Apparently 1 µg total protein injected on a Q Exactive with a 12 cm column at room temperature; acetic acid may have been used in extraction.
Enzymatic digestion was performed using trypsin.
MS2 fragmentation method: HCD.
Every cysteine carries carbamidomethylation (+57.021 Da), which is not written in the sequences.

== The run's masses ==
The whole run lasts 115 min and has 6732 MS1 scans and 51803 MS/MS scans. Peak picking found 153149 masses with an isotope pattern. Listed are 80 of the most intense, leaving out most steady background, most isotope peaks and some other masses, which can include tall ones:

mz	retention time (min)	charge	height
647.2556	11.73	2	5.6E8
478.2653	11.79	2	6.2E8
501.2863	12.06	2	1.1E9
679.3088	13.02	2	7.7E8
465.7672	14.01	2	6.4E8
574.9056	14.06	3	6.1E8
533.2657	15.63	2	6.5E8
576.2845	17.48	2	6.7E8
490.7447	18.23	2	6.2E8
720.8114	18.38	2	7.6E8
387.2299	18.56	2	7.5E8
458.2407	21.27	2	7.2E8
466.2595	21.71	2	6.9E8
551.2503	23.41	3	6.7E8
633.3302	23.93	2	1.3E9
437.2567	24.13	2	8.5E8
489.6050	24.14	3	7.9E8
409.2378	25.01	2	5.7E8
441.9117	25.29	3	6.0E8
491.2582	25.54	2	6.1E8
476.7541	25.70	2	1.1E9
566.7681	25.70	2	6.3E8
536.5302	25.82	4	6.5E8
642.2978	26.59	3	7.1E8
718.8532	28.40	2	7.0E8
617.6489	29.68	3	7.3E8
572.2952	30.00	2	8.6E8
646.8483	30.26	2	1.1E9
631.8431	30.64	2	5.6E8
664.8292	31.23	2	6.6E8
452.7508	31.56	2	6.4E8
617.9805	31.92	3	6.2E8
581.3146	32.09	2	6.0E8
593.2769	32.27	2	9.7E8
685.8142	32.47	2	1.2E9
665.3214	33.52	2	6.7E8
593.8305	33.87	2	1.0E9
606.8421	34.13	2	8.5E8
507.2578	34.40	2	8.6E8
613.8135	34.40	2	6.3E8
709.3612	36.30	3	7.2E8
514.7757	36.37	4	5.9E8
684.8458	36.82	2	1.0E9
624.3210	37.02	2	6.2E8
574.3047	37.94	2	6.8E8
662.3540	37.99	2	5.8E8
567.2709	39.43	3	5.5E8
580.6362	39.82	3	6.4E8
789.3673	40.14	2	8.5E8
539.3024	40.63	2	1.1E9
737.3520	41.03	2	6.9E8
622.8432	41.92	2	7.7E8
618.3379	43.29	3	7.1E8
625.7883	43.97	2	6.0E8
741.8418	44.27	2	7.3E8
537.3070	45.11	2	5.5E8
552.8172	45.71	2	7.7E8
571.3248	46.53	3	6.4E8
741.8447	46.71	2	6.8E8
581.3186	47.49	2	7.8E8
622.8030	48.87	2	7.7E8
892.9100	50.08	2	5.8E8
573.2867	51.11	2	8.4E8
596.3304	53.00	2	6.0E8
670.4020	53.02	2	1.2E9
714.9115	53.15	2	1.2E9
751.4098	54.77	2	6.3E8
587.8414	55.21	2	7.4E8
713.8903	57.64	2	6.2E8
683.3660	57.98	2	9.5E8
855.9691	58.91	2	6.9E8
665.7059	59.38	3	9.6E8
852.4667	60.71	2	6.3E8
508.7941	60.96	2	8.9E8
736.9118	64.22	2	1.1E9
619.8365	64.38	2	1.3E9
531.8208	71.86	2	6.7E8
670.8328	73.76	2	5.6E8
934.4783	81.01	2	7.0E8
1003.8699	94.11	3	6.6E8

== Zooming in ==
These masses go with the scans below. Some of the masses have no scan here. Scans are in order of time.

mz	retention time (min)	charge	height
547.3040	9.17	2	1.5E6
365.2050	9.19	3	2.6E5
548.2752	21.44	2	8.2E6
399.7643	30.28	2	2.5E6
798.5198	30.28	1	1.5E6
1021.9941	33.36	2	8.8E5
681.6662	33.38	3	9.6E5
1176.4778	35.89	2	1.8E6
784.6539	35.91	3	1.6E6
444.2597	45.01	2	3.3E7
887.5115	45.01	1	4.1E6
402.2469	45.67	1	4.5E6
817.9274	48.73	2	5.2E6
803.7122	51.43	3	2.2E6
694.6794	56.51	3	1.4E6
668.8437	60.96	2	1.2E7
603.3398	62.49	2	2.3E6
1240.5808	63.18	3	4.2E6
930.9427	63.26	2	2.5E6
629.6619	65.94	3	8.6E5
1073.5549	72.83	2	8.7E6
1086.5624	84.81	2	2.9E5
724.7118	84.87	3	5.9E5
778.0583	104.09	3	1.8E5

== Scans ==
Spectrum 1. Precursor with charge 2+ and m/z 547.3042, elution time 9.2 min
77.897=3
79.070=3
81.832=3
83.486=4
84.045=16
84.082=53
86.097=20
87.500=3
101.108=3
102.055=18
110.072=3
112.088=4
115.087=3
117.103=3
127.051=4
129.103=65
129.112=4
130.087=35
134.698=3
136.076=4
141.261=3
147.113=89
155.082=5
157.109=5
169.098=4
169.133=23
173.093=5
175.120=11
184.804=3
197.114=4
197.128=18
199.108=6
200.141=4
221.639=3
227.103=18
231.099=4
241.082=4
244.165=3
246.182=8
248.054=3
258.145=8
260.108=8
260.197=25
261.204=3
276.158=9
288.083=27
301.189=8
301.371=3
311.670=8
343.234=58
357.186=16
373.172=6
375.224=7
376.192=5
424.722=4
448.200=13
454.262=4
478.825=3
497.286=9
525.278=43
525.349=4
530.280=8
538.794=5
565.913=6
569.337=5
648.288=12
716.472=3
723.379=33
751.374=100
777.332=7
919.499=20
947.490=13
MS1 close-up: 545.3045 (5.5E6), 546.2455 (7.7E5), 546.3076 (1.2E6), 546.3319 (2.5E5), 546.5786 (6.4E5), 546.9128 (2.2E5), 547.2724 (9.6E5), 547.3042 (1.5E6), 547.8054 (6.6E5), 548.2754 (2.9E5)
Ions assigned: 84.045 = Imm-E-H2O, 84.082 = Imm-K-NH3, 101.108 = Imm-K, 102.055 = Imm-E, 112.088 = Imm-R-NH3, 129.103 = y1-H2O, 129.112 = a1, 130.087 = y1-NH3, 147.113 = y1, 169.098 = int(PA), 169.133 = int(PV-CO), 197.128 = int(PV), 199.108 = int(EP-CO), 227.103 = int(EP), 246.182 = y2, 276.158 = y5-H2O^2, 311.670 = b6^2, 343.234 = y3, 357.186 = b3, 376.192 = b7^2, 424.722 = b8^2, 454.262 = y4-H2O, 497.286 = a5, 525.278 = b5, 538.794 = precursor-NH3^2, 569.337 = y5, 723.379 = a7, 751.374 = b7, 919.499 = y9-H2O, 947.490 = b9
Ranked matches:
1. RAEPAPEPVK (secure, 99%)

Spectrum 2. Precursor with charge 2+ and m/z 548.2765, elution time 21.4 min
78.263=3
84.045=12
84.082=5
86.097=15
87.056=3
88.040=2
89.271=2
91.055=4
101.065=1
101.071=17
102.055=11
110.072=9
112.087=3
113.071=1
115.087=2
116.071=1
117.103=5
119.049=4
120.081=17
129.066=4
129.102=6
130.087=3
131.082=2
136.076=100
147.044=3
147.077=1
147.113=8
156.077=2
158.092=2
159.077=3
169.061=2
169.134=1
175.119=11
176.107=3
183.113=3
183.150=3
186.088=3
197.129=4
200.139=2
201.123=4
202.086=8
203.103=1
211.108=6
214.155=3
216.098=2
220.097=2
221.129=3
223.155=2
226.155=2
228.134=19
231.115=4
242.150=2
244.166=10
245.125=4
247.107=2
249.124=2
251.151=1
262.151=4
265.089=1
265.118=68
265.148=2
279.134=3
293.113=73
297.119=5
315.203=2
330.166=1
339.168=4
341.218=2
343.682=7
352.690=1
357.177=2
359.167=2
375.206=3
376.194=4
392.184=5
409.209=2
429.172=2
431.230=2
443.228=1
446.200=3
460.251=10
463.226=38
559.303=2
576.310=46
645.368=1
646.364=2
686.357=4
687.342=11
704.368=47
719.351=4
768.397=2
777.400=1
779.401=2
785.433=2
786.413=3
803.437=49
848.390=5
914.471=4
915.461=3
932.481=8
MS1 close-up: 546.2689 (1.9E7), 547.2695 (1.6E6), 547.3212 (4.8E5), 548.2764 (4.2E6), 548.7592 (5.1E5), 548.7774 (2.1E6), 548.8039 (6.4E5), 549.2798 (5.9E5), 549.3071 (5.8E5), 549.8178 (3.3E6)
Ions assigned: 84.045 = Imm-E-H2O, 86.097 = Imm-L/I, 87.056 = Imm-N, 101.071 = Imm-Q, 102.055 = Imm-E, 112.087 = Imm-R-NH3, 136.076 = Imm-Y, 158.092 = y1-NH3, 175.119 = y1, 183.113 = int(IS-H2O), 200.139 = int(VQ-CO), 201.123 = int(IS), 214.155 = int(QI-CO), 228.134 = int(VQ), 242.150 = int(QI), 245.125 = y2-NH3, 262.151 = y2, 265.118 = a2, 293.113 = b2, 339.168 = int(EVQ-H2O), 341.218 = int(VQI), 343.682 = y6-H2O^2, 352.690 = y6^2, 357.177 = int(EVQ), 359.167 = y3-NH3, 376.194 = y3, 392.184 = b3, 443.228 = int(QISN), 446.200 = y4-NH3, 463.226 = y4, 576.310 = y5, 686.357 = y6-H2O, 687.342 = y6-NH3, 704.368 = y6, 785.433 = y7-H2O, 786.413 = y7-NH3, 803.437 = y7, 914.471 = y8-H2O, 915.461 = y8-NH3, 932.481 = y8
Ranked matches:
1. YEVQISNSR (secure, 99%)

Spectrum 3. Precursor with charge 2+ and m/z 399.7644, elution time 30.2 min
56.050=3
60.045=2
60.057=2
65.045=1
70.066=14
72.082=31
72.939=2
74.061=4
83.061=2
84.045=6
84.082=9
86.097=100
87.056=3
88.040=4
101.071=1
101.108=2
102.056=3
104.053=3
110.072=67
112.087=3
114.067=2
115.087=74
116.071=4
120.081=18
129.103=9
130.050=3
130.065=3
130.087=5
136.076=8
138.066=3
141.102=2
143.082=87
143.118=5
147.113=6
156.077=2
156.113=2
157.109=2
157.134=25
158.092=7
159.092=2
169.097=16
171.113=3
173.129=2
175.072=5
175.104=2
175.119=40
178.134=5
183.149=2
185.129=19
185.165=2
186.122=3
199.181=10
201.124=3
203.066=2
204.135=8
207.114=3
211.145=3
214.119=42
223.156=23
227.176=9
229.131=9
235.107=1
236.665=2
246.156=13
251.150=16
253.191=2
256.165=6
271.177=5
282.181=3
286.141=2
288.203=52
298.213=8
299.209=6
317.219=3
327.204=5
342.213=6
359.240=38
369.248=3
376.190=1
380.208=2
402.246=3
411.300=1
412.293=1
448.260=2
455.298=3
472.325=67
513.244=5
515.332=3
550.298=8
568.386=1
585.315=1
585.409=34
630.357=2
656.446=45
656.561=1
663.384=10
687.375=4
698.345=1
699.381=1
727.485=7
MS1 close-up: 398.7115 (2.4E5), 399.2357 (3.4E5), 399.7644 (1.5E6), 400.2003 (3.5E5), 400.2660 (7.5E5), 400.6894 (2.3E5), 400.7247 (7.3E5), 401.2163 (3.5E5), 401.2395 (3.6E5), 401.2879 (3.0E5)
Ions assigned: 86.097 = Imm-L/I, 112.087 = Imm-R-NH3, 115.087 = a2, 143.082 = b2, 157.109 = y1-H2O, 157.134 = int(AL-CO), 158.092 = y1-NH3, 175.119 = y1, 185.129 = int(AL), 186.122 = a3, 199.181 = int(LL-CO), 214.119 = b3, 227.176 = int(LL), 229.131 = y2-NH3, 236.665 = y4^2, 246.156 = y2, 256.165 = int(AAL), 298.213 = int(ALL), 299.209 = a4, 327.204 = b4, 342.213 = y3-NH3, 359.240 = y3, 369.248 = int(AALL), 411.300 = int(ALLL), 455.298 = y4-NH3, 472.325 = y4, 568.386 = y5-NH3, 585.409 = y5, 656.446 = y6, 727.485 = y7
Ranked matches:
1. AAALLLAR (secure, 98%)

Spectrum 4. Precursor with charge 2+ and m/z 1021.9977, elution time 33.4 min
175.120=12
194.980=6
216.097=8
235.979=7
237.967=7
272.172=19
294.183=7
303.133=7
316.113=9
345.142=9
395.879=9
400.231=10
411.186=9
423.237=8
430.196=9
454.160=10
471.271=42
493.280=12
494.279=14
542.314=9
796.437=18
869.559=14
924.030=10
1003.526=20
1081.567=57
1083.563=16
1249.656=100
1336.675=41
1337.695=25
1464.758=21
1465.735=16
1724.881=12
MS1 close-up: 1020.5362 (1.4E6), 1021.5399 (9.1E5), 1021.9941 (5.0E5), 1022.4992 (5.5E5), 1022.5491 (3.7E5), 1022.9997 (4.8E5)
Ions assigned: 175.120 = y1, 216.097 = int(TN), 272.172 = y2, 303.133 = int(STN), 345.142 = int(TNE), 400.231 = y3, 471.271 = y4, 796.437 = y7, 1081.567 = y10, 1249.656 = y12, 1336.675 = y13, 1464.758 = y15
Ranked matches:
1. FSTNEGASPAPTSPIDAQPR (probable, 90%)

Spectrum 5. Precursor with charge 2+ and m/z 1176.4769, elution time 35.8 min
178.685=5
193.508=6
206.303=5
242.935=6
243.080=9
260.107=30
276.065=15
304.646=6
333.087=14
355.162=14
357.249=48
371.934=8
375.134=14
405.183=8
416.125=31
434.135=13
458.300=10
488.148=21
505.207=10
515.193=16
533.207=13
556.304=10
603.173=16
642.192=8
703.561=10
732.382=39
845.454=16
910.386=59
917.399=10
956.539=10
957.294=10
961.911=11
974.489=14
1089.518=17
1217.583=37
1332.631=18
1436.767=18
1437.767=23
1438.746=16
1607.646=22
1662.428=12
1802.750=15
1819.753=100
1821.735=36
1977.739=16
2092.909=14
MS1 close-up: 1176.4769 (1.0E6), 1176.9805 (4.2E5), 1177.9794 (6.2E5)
Ions assigned: 260.107 = b2, 276.065 = int(CD), 333.087 = int(CDG), 357.249 = y3, 375.134 = b3, 434.135 = int(CDGT), 458.300 = y4, 488.148 = int(PDCD), 505.207 = a5, 515.193 = b5-H2O, 533.207 = b5, 603.173 = int(PDCDD), 732.382 = y6, 845.454 = y7, 910.386 = y16^2, 974.489 = y8, 1089.518 = y9, 1217.583 = y11, 1332.631 = y12, 1607.646 = y14, 1802.750 = y16-NH3, 1819.753 = y16
Ranked matches:
1. VCDGTPDCDDGADEINCTPIK (secure, 99%)

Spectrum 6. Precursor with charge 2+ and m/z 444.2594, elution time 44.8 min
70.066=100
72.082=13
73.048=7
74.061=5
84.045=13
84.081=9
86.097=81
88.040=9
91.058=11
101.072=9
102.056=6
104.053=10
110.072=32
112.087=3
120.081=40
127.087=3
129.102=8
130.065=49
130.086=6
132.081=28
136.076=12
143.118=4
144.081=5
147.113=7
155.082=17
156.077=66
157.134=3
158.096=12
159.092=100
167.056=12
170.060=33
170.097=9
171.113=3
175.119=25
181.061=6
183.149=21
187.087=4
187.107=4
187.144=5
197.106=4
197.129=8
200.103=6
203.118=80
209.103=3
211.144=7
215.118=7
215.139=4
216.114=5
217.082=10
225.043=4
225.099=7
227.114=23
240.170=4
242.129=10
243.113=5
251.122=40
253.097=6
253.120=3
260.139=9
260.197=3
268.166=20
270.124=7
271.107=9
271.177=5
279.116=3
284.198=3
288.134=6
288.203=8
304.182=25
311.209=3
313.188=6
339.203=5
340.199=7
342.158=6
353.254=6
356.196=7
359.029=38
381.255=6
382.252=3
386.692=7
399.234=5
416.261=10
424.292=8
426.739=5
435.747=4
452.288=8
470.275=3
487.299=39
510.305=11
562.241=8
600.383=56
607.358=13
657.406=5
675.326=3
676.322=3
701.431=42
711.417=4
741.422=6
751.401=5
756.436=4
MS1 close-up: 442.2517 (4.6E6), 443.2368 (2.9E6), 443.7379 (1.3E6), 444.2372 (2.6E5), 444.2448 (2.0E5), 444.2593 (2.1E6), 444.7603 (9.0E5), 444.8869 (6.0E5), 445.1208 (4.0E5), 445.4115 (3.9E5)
Ions assigned: 74.061 = Imm-T, 84.045 = Imm-Q-NH3, 86.097 = Imm-L/I, 101.072 = Imm-Q, 112.087 = Imm-R-NH3, 159.092 = Imm-W, 175.119 = y1, 260.139 = a2, 270.124 = b2-H2O, 271.177 = y2-NH3, 288.134 = b2, 288.203 = y2, 313.188 = int(LAQ), 399.234 = y3-NH3, 416.261 = y3, 435.747 = precursor-NH3^2, 470.275 = y4-NH3, 487.299 = y4, 600.383 = y5, 701.431 = y6
Ranked matches:
1. WTLAQLR (secure, 99%)

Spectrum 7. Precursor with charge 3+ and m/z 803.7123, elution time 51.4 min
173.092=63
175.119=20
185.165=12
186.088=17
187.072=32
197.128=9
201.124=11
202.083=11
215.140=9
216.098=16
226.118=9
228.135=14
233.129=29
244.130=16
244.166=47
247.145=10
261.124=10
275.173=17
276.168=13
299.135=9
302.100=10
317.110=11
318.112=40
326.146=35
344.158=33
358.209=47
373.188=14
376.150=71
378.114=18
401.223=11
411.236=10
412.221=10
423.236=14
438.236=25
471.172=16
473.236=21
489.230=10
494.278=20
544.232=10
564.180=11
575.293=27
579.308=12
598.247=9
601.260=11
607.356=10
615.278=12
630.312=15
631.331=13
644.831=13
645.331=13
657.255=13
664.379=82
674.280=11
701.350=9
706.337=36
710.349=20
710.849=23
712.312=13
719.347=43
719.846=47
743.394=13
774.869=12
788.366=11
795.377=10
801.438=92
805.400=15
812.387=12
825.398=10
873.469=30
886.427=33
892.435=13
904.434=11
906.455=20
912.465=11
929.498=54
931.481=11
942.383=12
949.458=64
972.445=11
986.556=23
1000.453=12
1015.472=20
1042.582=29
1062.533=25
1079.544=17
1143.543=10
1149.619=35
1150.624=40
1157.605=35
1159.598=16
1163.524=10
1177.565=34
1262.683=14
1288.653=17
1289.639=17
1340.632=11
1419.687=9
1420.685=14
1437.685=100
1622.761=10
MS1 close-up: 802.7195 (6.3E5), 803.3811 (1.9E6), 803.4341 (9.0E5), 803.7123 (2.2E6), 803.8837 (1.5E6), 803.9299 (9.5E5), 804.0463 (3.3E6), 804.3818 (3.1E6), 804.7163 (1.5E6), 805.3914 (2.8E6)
Ions assigned: 173.092 = b2, 201.124 = y2-NH3, 226.118 = b3-H2O, 244.130 = b3, 275.173 = y3, 317.110 = int(NSD), 376.150 = int(PYD), 438.236 = y4, 575.293 = y5, 657.255 = b7-NH3, 674.280 = b7, 706.337 = y6, 710.349 = y13-H2O^2, 710.849 = y13-H2O^2+i, 719.347 = y13^2, 719.846 = y13^2+i, 774.869 = y14-NH3^2, 788.366 = y7-NH3, 805.400 = y7, 892.435 = y8, 949.458 = y9, 972.445 = b10, 1062.533 = y10, 1177.565 = y11, 1340.632 = y12, 1419.687 = y13-H2O, 1420.685 = y13-H2O+i, 1437.685 = y13, 1622.761 = y15
Ranked matches:
1. TAANSDNLGQPYDLGSVMHYGAK (secure, 99%)
Probable second peptide in the scan: AGNTIYLSGSLGLDPK, 2+, precursor 803.43. Ions: 244.166 = y2, 344.158 = b4, 873.469 = y9, 986.556 = y10, 1149.619 = y11

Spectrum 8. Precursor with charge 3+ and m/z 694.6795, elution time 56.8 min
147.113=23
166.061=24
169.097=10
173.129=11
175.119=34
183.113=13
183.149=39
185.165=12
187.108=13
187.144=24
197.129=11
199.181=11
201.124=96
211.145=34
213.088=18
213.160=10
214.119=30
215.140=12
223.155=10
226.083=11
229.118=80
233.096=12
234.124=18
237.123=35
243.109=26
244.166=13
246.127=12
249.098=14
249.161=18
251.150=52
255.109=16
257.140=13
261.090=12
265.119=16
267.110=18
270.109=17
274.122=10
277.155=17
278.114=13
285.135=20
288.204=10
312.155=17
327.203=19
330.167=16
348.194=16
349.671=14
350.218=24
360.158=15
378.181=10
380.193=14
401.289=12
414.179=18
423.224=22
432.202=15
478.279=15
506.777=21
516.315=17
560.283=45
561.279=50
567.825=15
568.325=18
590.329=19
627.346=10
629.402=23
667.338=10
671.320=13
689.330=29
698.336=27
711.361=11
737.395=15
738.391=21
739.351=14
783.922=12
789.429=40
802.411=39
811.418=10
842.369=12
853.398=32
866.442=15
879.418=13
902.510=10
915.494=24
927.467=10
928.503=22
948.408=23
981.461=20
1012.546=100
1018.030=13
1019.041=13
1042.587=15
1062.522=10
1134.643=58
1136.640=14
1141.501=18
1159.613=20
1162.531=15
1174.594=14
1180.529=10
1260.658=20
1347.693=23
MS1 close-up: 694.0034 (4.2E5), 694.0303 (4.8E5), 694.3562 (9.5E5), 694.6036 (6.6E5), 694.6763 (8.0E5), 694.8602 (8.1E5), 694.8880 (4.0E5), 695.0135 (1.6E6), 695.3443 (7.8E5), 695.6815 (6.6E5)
Ions assigned: 147.113 = y1, 201.124 = a2, 229.118 = b2, 312.155 = b3-H2O, 330.167 = b3, 380.193 = int(IEH), 414.179 = int(EHF), 423.224 = y3, 506.777 = y8^2, 560.283 = y4, 590.329 = int(PIIEH), 671.320 = y5-H2O, 689.330 = y5, 737.395 = int(PIIEHF), 802.411 = y6, 915.494 = y7, 927.467 = y15^2, 1012.546 = y8, 1159.613 = y9, 1260.658 = y10, 1347.693 = y11
Ranked matches:
1. VETYNQSTFPIIEHFEK (secure, 99%)

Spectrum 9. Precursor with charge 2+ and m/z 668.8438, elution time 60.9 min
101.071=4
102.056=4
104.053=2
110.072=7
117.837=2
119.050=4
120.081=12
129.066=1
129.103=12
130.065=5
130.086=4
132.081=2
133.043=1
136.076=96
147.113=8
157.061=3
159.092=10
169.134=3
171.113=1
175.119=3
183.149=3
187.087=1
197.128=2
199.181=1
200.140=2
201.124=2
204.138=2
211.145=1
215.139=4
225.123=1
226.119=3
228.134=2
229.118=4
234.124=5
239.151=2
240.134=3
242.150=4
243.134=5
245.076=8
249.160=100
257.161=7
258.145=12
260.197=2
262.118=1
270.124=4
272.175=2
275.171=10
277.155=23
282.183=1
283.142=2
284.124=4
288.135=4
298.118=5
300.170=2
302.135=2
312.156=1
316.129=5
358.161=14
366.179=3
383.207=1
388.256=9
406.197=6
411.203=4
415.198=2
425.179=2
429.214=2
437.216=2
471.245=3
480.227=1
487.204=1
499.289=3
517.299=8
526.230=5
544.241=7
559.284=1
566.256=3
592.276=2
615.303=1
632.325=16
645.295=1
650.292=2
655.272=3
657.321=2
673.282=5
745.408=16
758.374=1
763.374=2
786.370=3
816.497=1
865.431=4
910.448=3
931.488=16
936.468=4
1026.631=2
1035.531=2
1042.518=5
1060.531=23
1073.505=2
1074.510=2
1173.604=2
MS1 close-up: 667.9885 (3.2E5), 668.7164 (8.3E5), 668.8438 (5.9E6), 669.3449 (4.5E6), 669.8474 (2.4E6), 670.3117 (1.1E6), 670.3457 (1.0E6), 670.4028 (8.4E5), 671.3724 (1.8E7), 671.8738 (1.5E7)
Ions assigned: 101.071 = Imm-Q, 102.056 = Imm-E, 129.103 = y1-H2O, 130.086 = y1-NH3, 136.076 = Imm-Y, 147.113 = y1, 159.092 = Imm-W, 201.124 = int(LD-CO), 215.139 = int(IE-CO), 225.123 = int(IE-H2O), 229.118 = int(LD), 242.150 = int(IQ), 243.134 = int(IE), 245.076 = int(DE), 249.160 = a2, 257.161 = y2-H2O, 258.145 = y2-NH3, 272.175 = int(WL-CO), 275.171 = y2, 277.155 = b2, 288.135 = int(EW-CO), 298.118 = int(EW-H2O), 300.170 = int(WL), 316.129 = int(EW), 358.161 = int(LDE), 388.256 = y3, 406.197 = b3, 411.203 = int(IEW-H2O), 415.198 = int(WLD), 429.214 = int(IEW), 471.245 = int(LDEI), 499.289 = y4-H2O, 517.299 = y4, 544.241 = int(EWLD), 592.276 = b4, 615.303 = y5-NH3, 632.325 = y5, 745.408 = y6, 931.488 = y7, 1042.518 = y8-H2O, 1060.531 = y8
Ranked matches:
1. YIEWLDEIQK (secure, 99%)
Probable second peptide in the scan: NFYFLEMNTR, 2+, precursor 667.81. Ions: 175.119 = y1, 262.118 = b2, 425.179 = b3, 650.292 = y5, 763.374 = y6, 910.448 = y7, 1073.505 = y8

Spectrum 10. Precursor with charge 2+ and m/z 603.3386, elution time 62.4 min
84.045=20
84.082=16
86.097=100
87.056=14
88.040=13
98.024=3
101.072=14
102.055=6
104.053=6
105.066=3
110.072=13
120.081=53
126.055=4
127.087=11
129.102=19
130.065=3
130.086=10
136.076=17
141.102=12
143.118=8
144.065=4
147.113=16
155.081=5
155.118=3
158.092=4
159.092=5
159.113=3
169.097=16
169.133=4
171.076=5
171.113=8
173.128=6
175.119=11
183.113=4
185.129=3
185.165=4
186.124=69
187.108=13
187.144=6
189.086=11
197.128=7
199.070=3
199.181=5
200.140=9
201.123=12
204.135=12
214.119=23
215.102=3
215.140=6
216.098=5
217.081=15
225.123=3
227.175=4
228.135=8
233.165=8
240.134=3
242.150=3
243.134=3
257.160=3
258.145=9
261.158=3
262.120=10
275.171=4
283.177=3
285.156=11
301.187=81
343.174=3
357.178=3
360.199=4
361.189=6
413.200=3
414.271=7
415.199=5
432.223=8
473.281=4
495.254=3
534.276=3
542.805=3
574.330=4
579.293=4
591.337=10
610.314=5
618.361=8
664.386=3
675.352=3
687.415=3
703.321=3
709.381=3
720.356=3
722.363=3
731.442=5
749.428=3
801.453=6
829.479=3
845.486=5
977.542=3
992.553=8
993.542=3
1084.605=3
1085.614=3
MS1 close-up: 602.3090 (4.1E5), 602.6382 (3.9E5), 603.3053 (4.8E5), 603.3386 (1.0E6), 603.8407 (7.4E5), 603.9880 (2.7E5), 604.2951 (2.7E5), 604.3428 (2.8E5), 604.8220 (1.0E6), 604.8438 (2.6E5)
Ions assigned: 84.082 = Imm-K-NH3, 86.097 = Imm-L/I, 87.056 = a1, 120.081 = Imm-F, 127.087 = int(PG-CO), 129.102 = y1-H2O, 130.086 = y1-NH3, 143.118 = int(LG-CO), 147.113 = y1, 155.081 = int(PG), 171.113 = int(LG), 186.124 = a2, 187.108 = y2-NH3, 200.140 = int(NL-CO), 204.135 = y2, 214.119 = b2, 228.135 = int(NL), 233.165 = int(FI-CO), 261.158 = int(FI), 262.120 = int(FN), 283.177 = y3-H2O, 285.156 = int(NLG), 301.187 = y3, 343.174 = b3-H2O, 361.189 = b3, 414.271 = y4, 432.223 = int(FNLG), 618.361 = y6, 731.442 = y7, 845.486 = y8, 992.553 = y9
Ranked matches:
1. NVFNLGFIPGK (secure, 99%)

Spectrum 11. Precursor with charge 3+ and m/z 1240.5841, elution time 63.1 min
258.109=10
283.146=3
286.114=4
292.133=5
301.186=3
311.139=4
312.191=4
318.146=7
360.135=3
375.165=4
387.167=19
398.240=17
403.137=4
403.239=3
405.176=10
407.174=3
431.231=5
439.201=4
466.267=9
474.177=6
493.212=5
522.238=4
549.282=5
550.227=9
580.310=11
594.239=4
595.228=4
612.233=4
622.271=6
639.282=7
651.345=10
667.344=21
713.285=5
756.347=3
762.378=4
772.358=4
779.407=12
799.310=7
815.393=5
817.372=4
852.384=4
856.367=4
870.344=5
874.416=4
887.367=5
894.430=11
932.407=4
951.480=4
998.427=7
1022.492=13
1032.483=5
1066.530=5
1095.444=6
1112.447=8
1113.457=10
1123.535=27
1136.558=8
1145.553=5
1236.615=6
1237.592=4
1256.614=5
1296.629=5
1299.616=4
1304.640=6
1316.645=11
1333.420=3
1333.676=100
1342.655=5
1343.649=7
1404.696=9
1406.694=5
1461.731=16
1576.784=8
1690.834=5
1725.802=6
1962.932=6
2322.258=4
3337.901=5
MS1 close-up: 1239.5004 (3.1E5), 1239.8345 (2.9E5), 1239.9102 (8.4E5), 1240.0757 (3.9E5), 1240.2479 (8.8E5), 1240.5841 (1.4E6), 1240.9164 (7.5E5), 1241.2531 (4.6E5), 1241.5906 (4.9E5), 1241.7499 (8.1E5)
Ions assigned: 258.109 = b2, 283.146 = int(FY-CO), 311.139 = int(FY), 312.191 = int(PLT), 318.146 = int(PYG), 360.135 = int(CAQ), 375.165 = int(NPY), 387.167 = b3-H2O, 405.176 = b3, 431.231 = int(PYGL), 439.201 = y8-NH3^2, 466.267 = y4, 474.177 = int(CAQN), 550.227 = b4-H2O, 580.310 = y5, 639.282 = b5, 651.345 = y6, 667.344 = y12^2, 762.378 = y7-NH3, 779.407 = y7, 799.310 = b6, 870.344 = b7, 894.430 = y8, 1022.492 = y9, 1032.483 = y20^2, 1112.447 = b9, 1113.457 = b9+i, 1123.535 = y10, 1136.558 = y22-H2O^2, 1236.615 = y11, 1316.645 = y12-NH3, 1333.676 = y12, 1404.696 = y13, 1461.731 = y14, 1576.784 = y15, 1962.932 = y19
Ranked matches:
1. EQFYACAQNPYGLLTGTNNN[Deamidated]GAPLTQDQANGYVK as its M+1 isotope (favoured, 75%)
2. EQFYACAQNPYGLLTGTN[Deamidated]NNGAPLTQDQANGYVK as its M+1 isotope (outside chance, 5%)

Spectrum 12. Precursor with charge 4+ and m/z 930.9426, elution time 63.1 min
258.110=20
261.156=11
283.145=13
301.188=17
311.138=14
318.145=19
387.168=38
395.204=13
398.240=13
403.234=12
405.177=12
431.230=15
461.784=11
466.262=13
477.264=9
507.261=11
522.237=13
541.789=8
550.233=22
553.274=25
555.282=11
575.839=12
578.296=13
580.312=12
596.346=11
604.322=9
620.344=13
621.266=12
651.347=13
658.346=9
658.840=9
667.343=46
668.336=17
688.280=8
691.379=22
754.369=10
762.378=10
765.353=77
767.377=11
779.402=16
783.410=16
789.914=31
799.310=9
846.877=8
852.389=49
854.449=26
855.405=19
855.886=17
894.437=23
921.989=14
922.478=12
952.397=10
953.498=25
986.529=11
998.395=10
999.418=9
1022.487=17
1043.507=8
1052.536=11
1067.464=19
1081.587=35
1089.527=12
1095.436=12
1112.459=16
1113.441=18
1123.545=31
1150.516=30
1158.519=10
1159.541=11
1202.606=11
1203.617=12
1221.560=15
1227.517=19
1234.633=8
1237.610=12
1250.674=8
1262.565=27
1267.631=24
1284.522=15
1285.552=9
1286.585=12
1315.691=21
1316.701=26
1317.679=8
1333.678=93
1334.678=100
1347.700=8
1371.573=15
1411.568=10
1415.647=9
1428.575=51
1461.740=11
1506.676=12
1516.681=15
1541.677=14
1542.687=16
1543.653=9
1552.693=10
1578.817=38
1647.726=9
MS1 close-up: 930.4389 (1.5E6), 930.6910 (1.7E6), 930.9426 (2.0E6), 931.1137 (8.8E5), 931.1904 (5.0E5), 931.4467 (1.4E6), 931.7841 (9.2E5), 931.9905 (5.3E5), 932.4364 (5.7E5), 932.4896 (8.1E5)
Ions assigned: 258.110 = b2, 318.145 = int(PYG), 387.168 = b3-H2O, 405.177 = b3, 431.230 = int(PYGL), 466.262 = y4, 550.233 = b4-H2O, 553.274 = y10-H2O^2, 555.282 = int(PLTQD), 580.312 = y5, 621.266 = b5-H2O, 651.347 = y6, 658.346 = y12-H2O^2, 658.840 = y12-NH3^2, 667.343 = y12^2, 762.378 = y7-NH3, 779.402 = y7, 799.310 = b6, 894.437 = y8, 998.395 = b8, 1022.487 = y9, 1095.436 = b9-NH3, 1112.459 = b9, 1123.545 = y10, 1333.678 = y12, 1334.678 = y12+i, 1411.568 = b12-H2O, 1461.740 = y14, 1542.687 = b13
Ranked matches:
1. EQFYACAQNPYGLLTGTNNNGAPLTQDQANGYVK as its M+3 isotope (favoured, 75%)
2. EQFYACAQNPYGLLTGTNNN[Deamidated]GAPLTQDQANGYVK as its M+2 isotope (outside chance, 10%)
Either deamidation, or the instrument picked a heavier isotope.

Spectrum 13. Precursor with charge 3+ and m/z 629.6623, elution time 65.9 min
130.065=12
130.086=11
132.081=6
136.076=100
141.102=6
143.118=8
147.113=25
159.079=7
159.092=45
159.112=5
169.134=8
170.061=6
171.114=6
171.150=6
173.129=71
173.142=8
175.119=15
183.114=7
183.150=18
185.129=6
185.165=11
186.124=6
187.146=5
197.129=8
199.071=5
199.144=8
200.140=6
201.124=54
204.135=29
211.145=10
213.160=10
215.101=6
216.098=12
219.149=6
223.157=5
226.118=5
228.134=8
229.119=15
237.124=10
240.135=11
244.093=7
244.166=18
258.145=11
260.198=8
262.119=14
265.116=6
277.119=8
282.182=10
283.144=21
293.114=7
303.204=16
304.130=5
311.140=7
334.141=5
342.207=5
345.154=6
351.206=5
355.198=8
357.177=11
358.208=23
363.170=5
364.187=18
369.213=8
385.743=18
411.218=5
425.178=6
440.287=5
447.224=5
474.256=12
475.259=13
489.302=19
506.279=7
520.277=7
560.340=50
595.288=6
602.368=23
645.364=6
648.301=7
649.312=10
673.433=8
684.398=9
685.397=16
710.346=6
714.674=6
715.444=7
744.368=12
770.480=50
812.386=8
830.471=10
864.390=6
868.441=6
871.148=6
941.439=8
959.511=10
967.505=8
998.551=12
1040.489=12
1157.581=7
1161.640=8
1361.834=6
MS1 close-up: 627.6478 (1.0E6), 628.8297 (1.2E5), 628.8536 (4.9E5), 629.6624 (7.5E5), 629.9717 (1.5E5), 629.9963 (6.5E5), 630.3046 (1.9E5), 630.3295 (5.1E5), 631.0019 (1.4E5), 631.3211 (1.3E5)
Ions assigned: 130.086 = y1-NH3, 136.076 = Imm-Y, 147.113 = y1, 173.129 = a2, 183.114 = b2-H2O, 186.124 = y2-H2O, 201.124 = b2, 204.135 = y2, 240.135 = int(ASV-H2O), 258.145 = int(ASV), 282.182 = int(PLA), 303.204 = y3, 345.154 = int(FNT-H2O), 363.170 = int(FNT), 364.187 = b3, 369.213 = int(PLAS), 385.743 = y8^2, 489.302 = y5, 560.340 = y6, 673.433 = y7, 770.480 = y8, 998.551 = y11, 1161.640 = y12
Ranked matches:
1. SLYFNTYGGNPLASVVGK (secure, 99%)

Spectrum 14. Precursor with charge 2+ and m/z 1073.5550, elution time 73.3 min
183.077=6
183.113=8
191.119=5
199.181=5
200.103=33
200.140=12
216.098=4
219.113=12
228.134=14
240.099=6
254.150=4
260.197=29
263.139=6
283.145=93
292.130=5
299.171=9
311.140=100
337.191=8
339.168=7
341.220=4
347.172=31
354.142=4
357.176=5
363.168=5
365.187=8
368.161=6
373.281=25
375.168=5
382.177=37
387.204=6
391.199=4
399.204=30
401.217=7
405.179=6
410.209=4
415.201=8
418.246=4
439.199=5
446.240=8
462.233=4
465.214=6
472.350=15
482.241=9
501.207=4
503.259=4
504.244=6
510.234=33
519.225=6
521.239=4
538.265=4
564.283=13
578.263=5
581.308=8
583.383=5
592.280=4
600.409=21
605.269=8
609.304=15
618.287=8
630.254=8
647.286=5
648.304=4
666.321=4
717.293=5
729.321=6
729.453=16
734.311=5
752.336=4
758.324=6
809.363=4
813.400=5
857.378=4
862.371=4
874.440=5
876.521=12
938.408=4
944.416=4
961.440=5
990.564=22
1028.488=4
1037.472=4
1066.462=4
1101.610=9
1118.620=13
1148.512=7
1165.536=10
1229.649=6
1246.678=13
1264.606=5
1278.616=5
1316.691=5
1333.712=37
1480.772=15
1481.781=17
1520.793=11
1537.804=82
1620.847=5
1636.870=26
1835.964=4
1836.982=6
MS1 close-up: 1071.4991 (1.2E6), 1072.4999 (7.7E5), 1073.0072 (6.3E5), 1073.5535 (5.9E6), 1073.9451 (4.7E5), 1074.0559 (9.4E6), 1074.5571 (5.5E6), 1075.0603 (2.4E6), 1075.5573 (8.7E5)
Ions assigned: 191.119 = int(FA-CO), 200.103 = int(AQ), 200.140 = int(QV-CO), 216.098 = int(SQ), 219.113 = int(FA), 228.134 = int(QV), 260.197 = y2, 283.145 = a2, 292.130 = int(GFS), 299.171 = int(AQV), 311.140 = b2, 339.168 = int(EQV-H2O), 341.220 = int(QVI), 347.172 = int(FAQ), 357.176 = int(EQV), 363.168 = int(FSQ), 373.281 = y3, 382.177 = b3, 391.199 = int(VGFS), 405.179 = int(FEQ), 446.240 = int(FAQV), 472.350 = y4, 482.241 = a4, 504.244 = int(FEQV), 510.234 = b4, 581.308 = a5, 583.383 = y5-NH3, 592.280 = b5-NH3, 600.409 = y5, 609.304 = b5, 666.321 = b6, 729.453 = y6, 813.400 = b7, 876.521 = y7, 990.564 = y8, 1028.488 = b9, 1118.620 = y9, 1229.649 = y10-NH3, 1246.678 = y10, 1316.691 = y11-NH3, 1333.712 = y11, 1480.772 = y12, 1481.781 = y12+i, 1537.804 = y13, 1636.870 = y14, 1835.964 = y16, 1836.982 = y16+i
Ranked matches:
1. YFAQVGFSQQNFEQVILK (secure, 99%)

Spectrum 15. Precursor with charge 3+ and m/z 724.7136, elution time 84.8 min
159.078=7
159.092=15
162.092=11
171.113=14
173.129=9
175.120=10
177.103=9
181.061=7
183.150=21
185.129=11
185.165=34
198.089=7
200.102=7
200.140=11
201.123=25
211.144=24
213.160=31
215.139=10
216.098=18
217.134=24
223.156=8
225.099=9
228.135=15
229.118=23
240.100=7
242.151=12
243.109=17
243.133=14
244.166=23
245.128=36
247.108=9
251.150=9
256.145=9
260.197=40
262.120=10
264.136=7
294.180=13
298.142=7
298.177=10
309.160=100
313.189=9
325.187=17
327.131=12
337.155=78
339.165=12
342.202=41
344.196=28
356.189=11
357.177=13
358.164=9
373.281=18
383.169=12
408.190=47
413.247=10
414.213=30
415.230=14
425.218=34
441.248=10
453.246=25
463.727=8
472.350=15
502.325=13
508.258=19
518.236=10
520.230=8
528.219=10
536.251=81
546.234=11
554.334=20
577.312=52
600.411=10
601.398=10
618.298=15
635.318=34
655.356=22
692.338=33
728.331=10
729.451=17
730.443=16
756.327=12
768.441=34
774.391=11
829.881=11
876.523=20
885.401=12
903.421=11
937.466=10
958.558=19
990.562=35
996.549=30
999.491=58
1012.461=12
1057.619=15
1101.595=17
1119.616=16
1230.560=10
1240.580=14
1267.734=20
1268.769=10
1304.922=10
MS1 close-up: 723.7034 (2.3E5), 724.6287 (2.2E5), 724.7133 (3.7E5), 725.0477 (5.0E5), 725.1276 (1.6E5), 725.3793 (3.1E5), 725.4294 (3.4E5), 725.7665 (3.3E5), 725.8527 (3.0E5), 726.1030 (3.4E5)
Compared with scan 14, the neutral mass is about 26.02 Da heavier. Recurring here: that scan's y2, y3, y4, y5, y6, y7 and y8. Shifted by that mass: scan 14's b2 to 337.155, b3 to 408.190, b4 to 536.251, b5 to 635.318, b6 to 692.338.
Ions assigned: 162.092 = a1, 260.197 = y2, 309.160 = a2, 337.155 = b2, 339.165 = int(EQV-H2O), 357.177 = int(EQV), 373.281 = y3, 408.190 = b3, 472.350 = y4, 508.258 = a4, 518.236 = b4-H2O, 536.251 = b4, 600.411 = y5, 618.298 = b5-NH3, 635.318 = b5, 692.338 = b6, 729.451 = y6, 876.523 = y7, 990.562 = y8, 1101.595 = y9-NH3
Ranked matches:
1. [Delta:H(2)C(2)]-YFAQVGFSQQNFEQVILK (probable, 90%)

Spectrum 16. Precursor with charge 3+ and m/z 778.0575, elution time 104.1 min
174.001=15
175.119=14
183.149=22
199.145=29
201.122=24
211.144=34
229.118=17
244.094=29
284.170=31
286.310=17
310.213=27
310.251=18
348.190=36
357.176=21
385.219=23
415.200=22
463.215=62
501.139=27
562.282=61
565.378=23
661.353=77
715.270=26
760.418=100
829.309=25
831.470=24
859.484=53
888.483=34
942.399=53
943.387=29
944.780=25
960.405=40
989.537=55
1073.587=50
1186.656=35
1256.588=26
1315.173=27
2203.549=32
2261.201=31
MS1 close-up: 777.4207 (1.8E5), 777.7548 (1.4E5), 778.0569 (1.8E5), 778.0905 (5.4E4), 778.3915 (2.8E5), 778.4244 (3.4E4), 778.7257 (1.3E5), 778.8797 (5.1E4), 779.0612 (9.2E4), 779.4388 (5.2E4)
Ions assigned: 199.145 = int(VV), 201.122 = int(DL-CO), 229.118 = int(DL), 348.190 = y3, 463.215 = y4, 501.139 = b5-H2O, 562.282 = y5, 661.353 = y6, 715.270 = b7-H2O, 760.418 = y7, 829.309 = b8-H2O, 859.484 = y8, 942.399 = b9-H2O, 943.387 = b9-NH3, 960.405 = b9, 1073.587 = y10, 1186.656 = y11
Ranked matches:
1. ECGGDLTNLWLDVVVVVDNSK (probable, 90%)

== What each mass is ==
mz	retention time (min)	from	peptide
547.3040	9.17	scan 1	RAEPAPEPVK
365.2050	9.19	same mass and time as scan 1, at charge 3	RAEPAPEPVK
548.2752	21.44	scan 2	YEVQISNSR
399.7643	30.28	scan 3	AAALLLAR
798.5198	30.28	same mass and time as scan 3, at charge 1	AAALLLAR
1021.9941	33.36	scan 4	FSTNEGASPAPTSPIDAQPR
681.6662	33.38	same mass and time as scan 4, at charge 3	FSTNEGASPAPTSPIDAQPR
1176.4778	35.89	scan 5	VCDGTPDCDDGADEINCTPIK
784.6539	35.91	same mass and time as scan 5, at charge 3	VCDGTPDCDDGADEINCTPIK
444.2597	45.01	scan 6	WTLAQLR
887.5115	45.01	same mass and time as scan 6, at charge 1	WTLAQLR
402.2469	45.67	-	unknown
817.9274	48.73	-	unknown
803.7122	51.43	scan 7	TAANSDNLGQPYDLGSVMHYGAK
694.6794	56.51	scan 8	VETYNQSTFPIIEHFEK
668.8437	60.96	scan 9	YIEWLDEIQK
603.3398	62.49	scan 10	NVFNLGFIPGK
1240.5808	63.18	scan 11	EQFYACAQNPYGLLTGTNNN[Deamidated]GAPLTQDQANGYVK as its M+1 isotope (uncertain)
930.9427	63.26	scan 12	EQFYACAQNPYGLLTGTNNNGAPLTQDQANGYVK as its M+3 isotope (uncertain)
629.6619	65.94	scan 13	SLYFNTYGGNPLASVVGK
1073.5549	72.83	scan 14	YFAQVGFSQQNFEQVILK
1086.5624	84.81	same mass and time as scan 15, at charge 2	[Delta:H(2)C(2)]-YFAQVGFSQQNFEQVILK
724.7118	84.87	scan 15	[Delta:H(2)C(2)]-YFAQVGFSQQNFEQVILK
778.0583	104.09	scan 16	ECGGDLTNLWLDVVVVVDNSK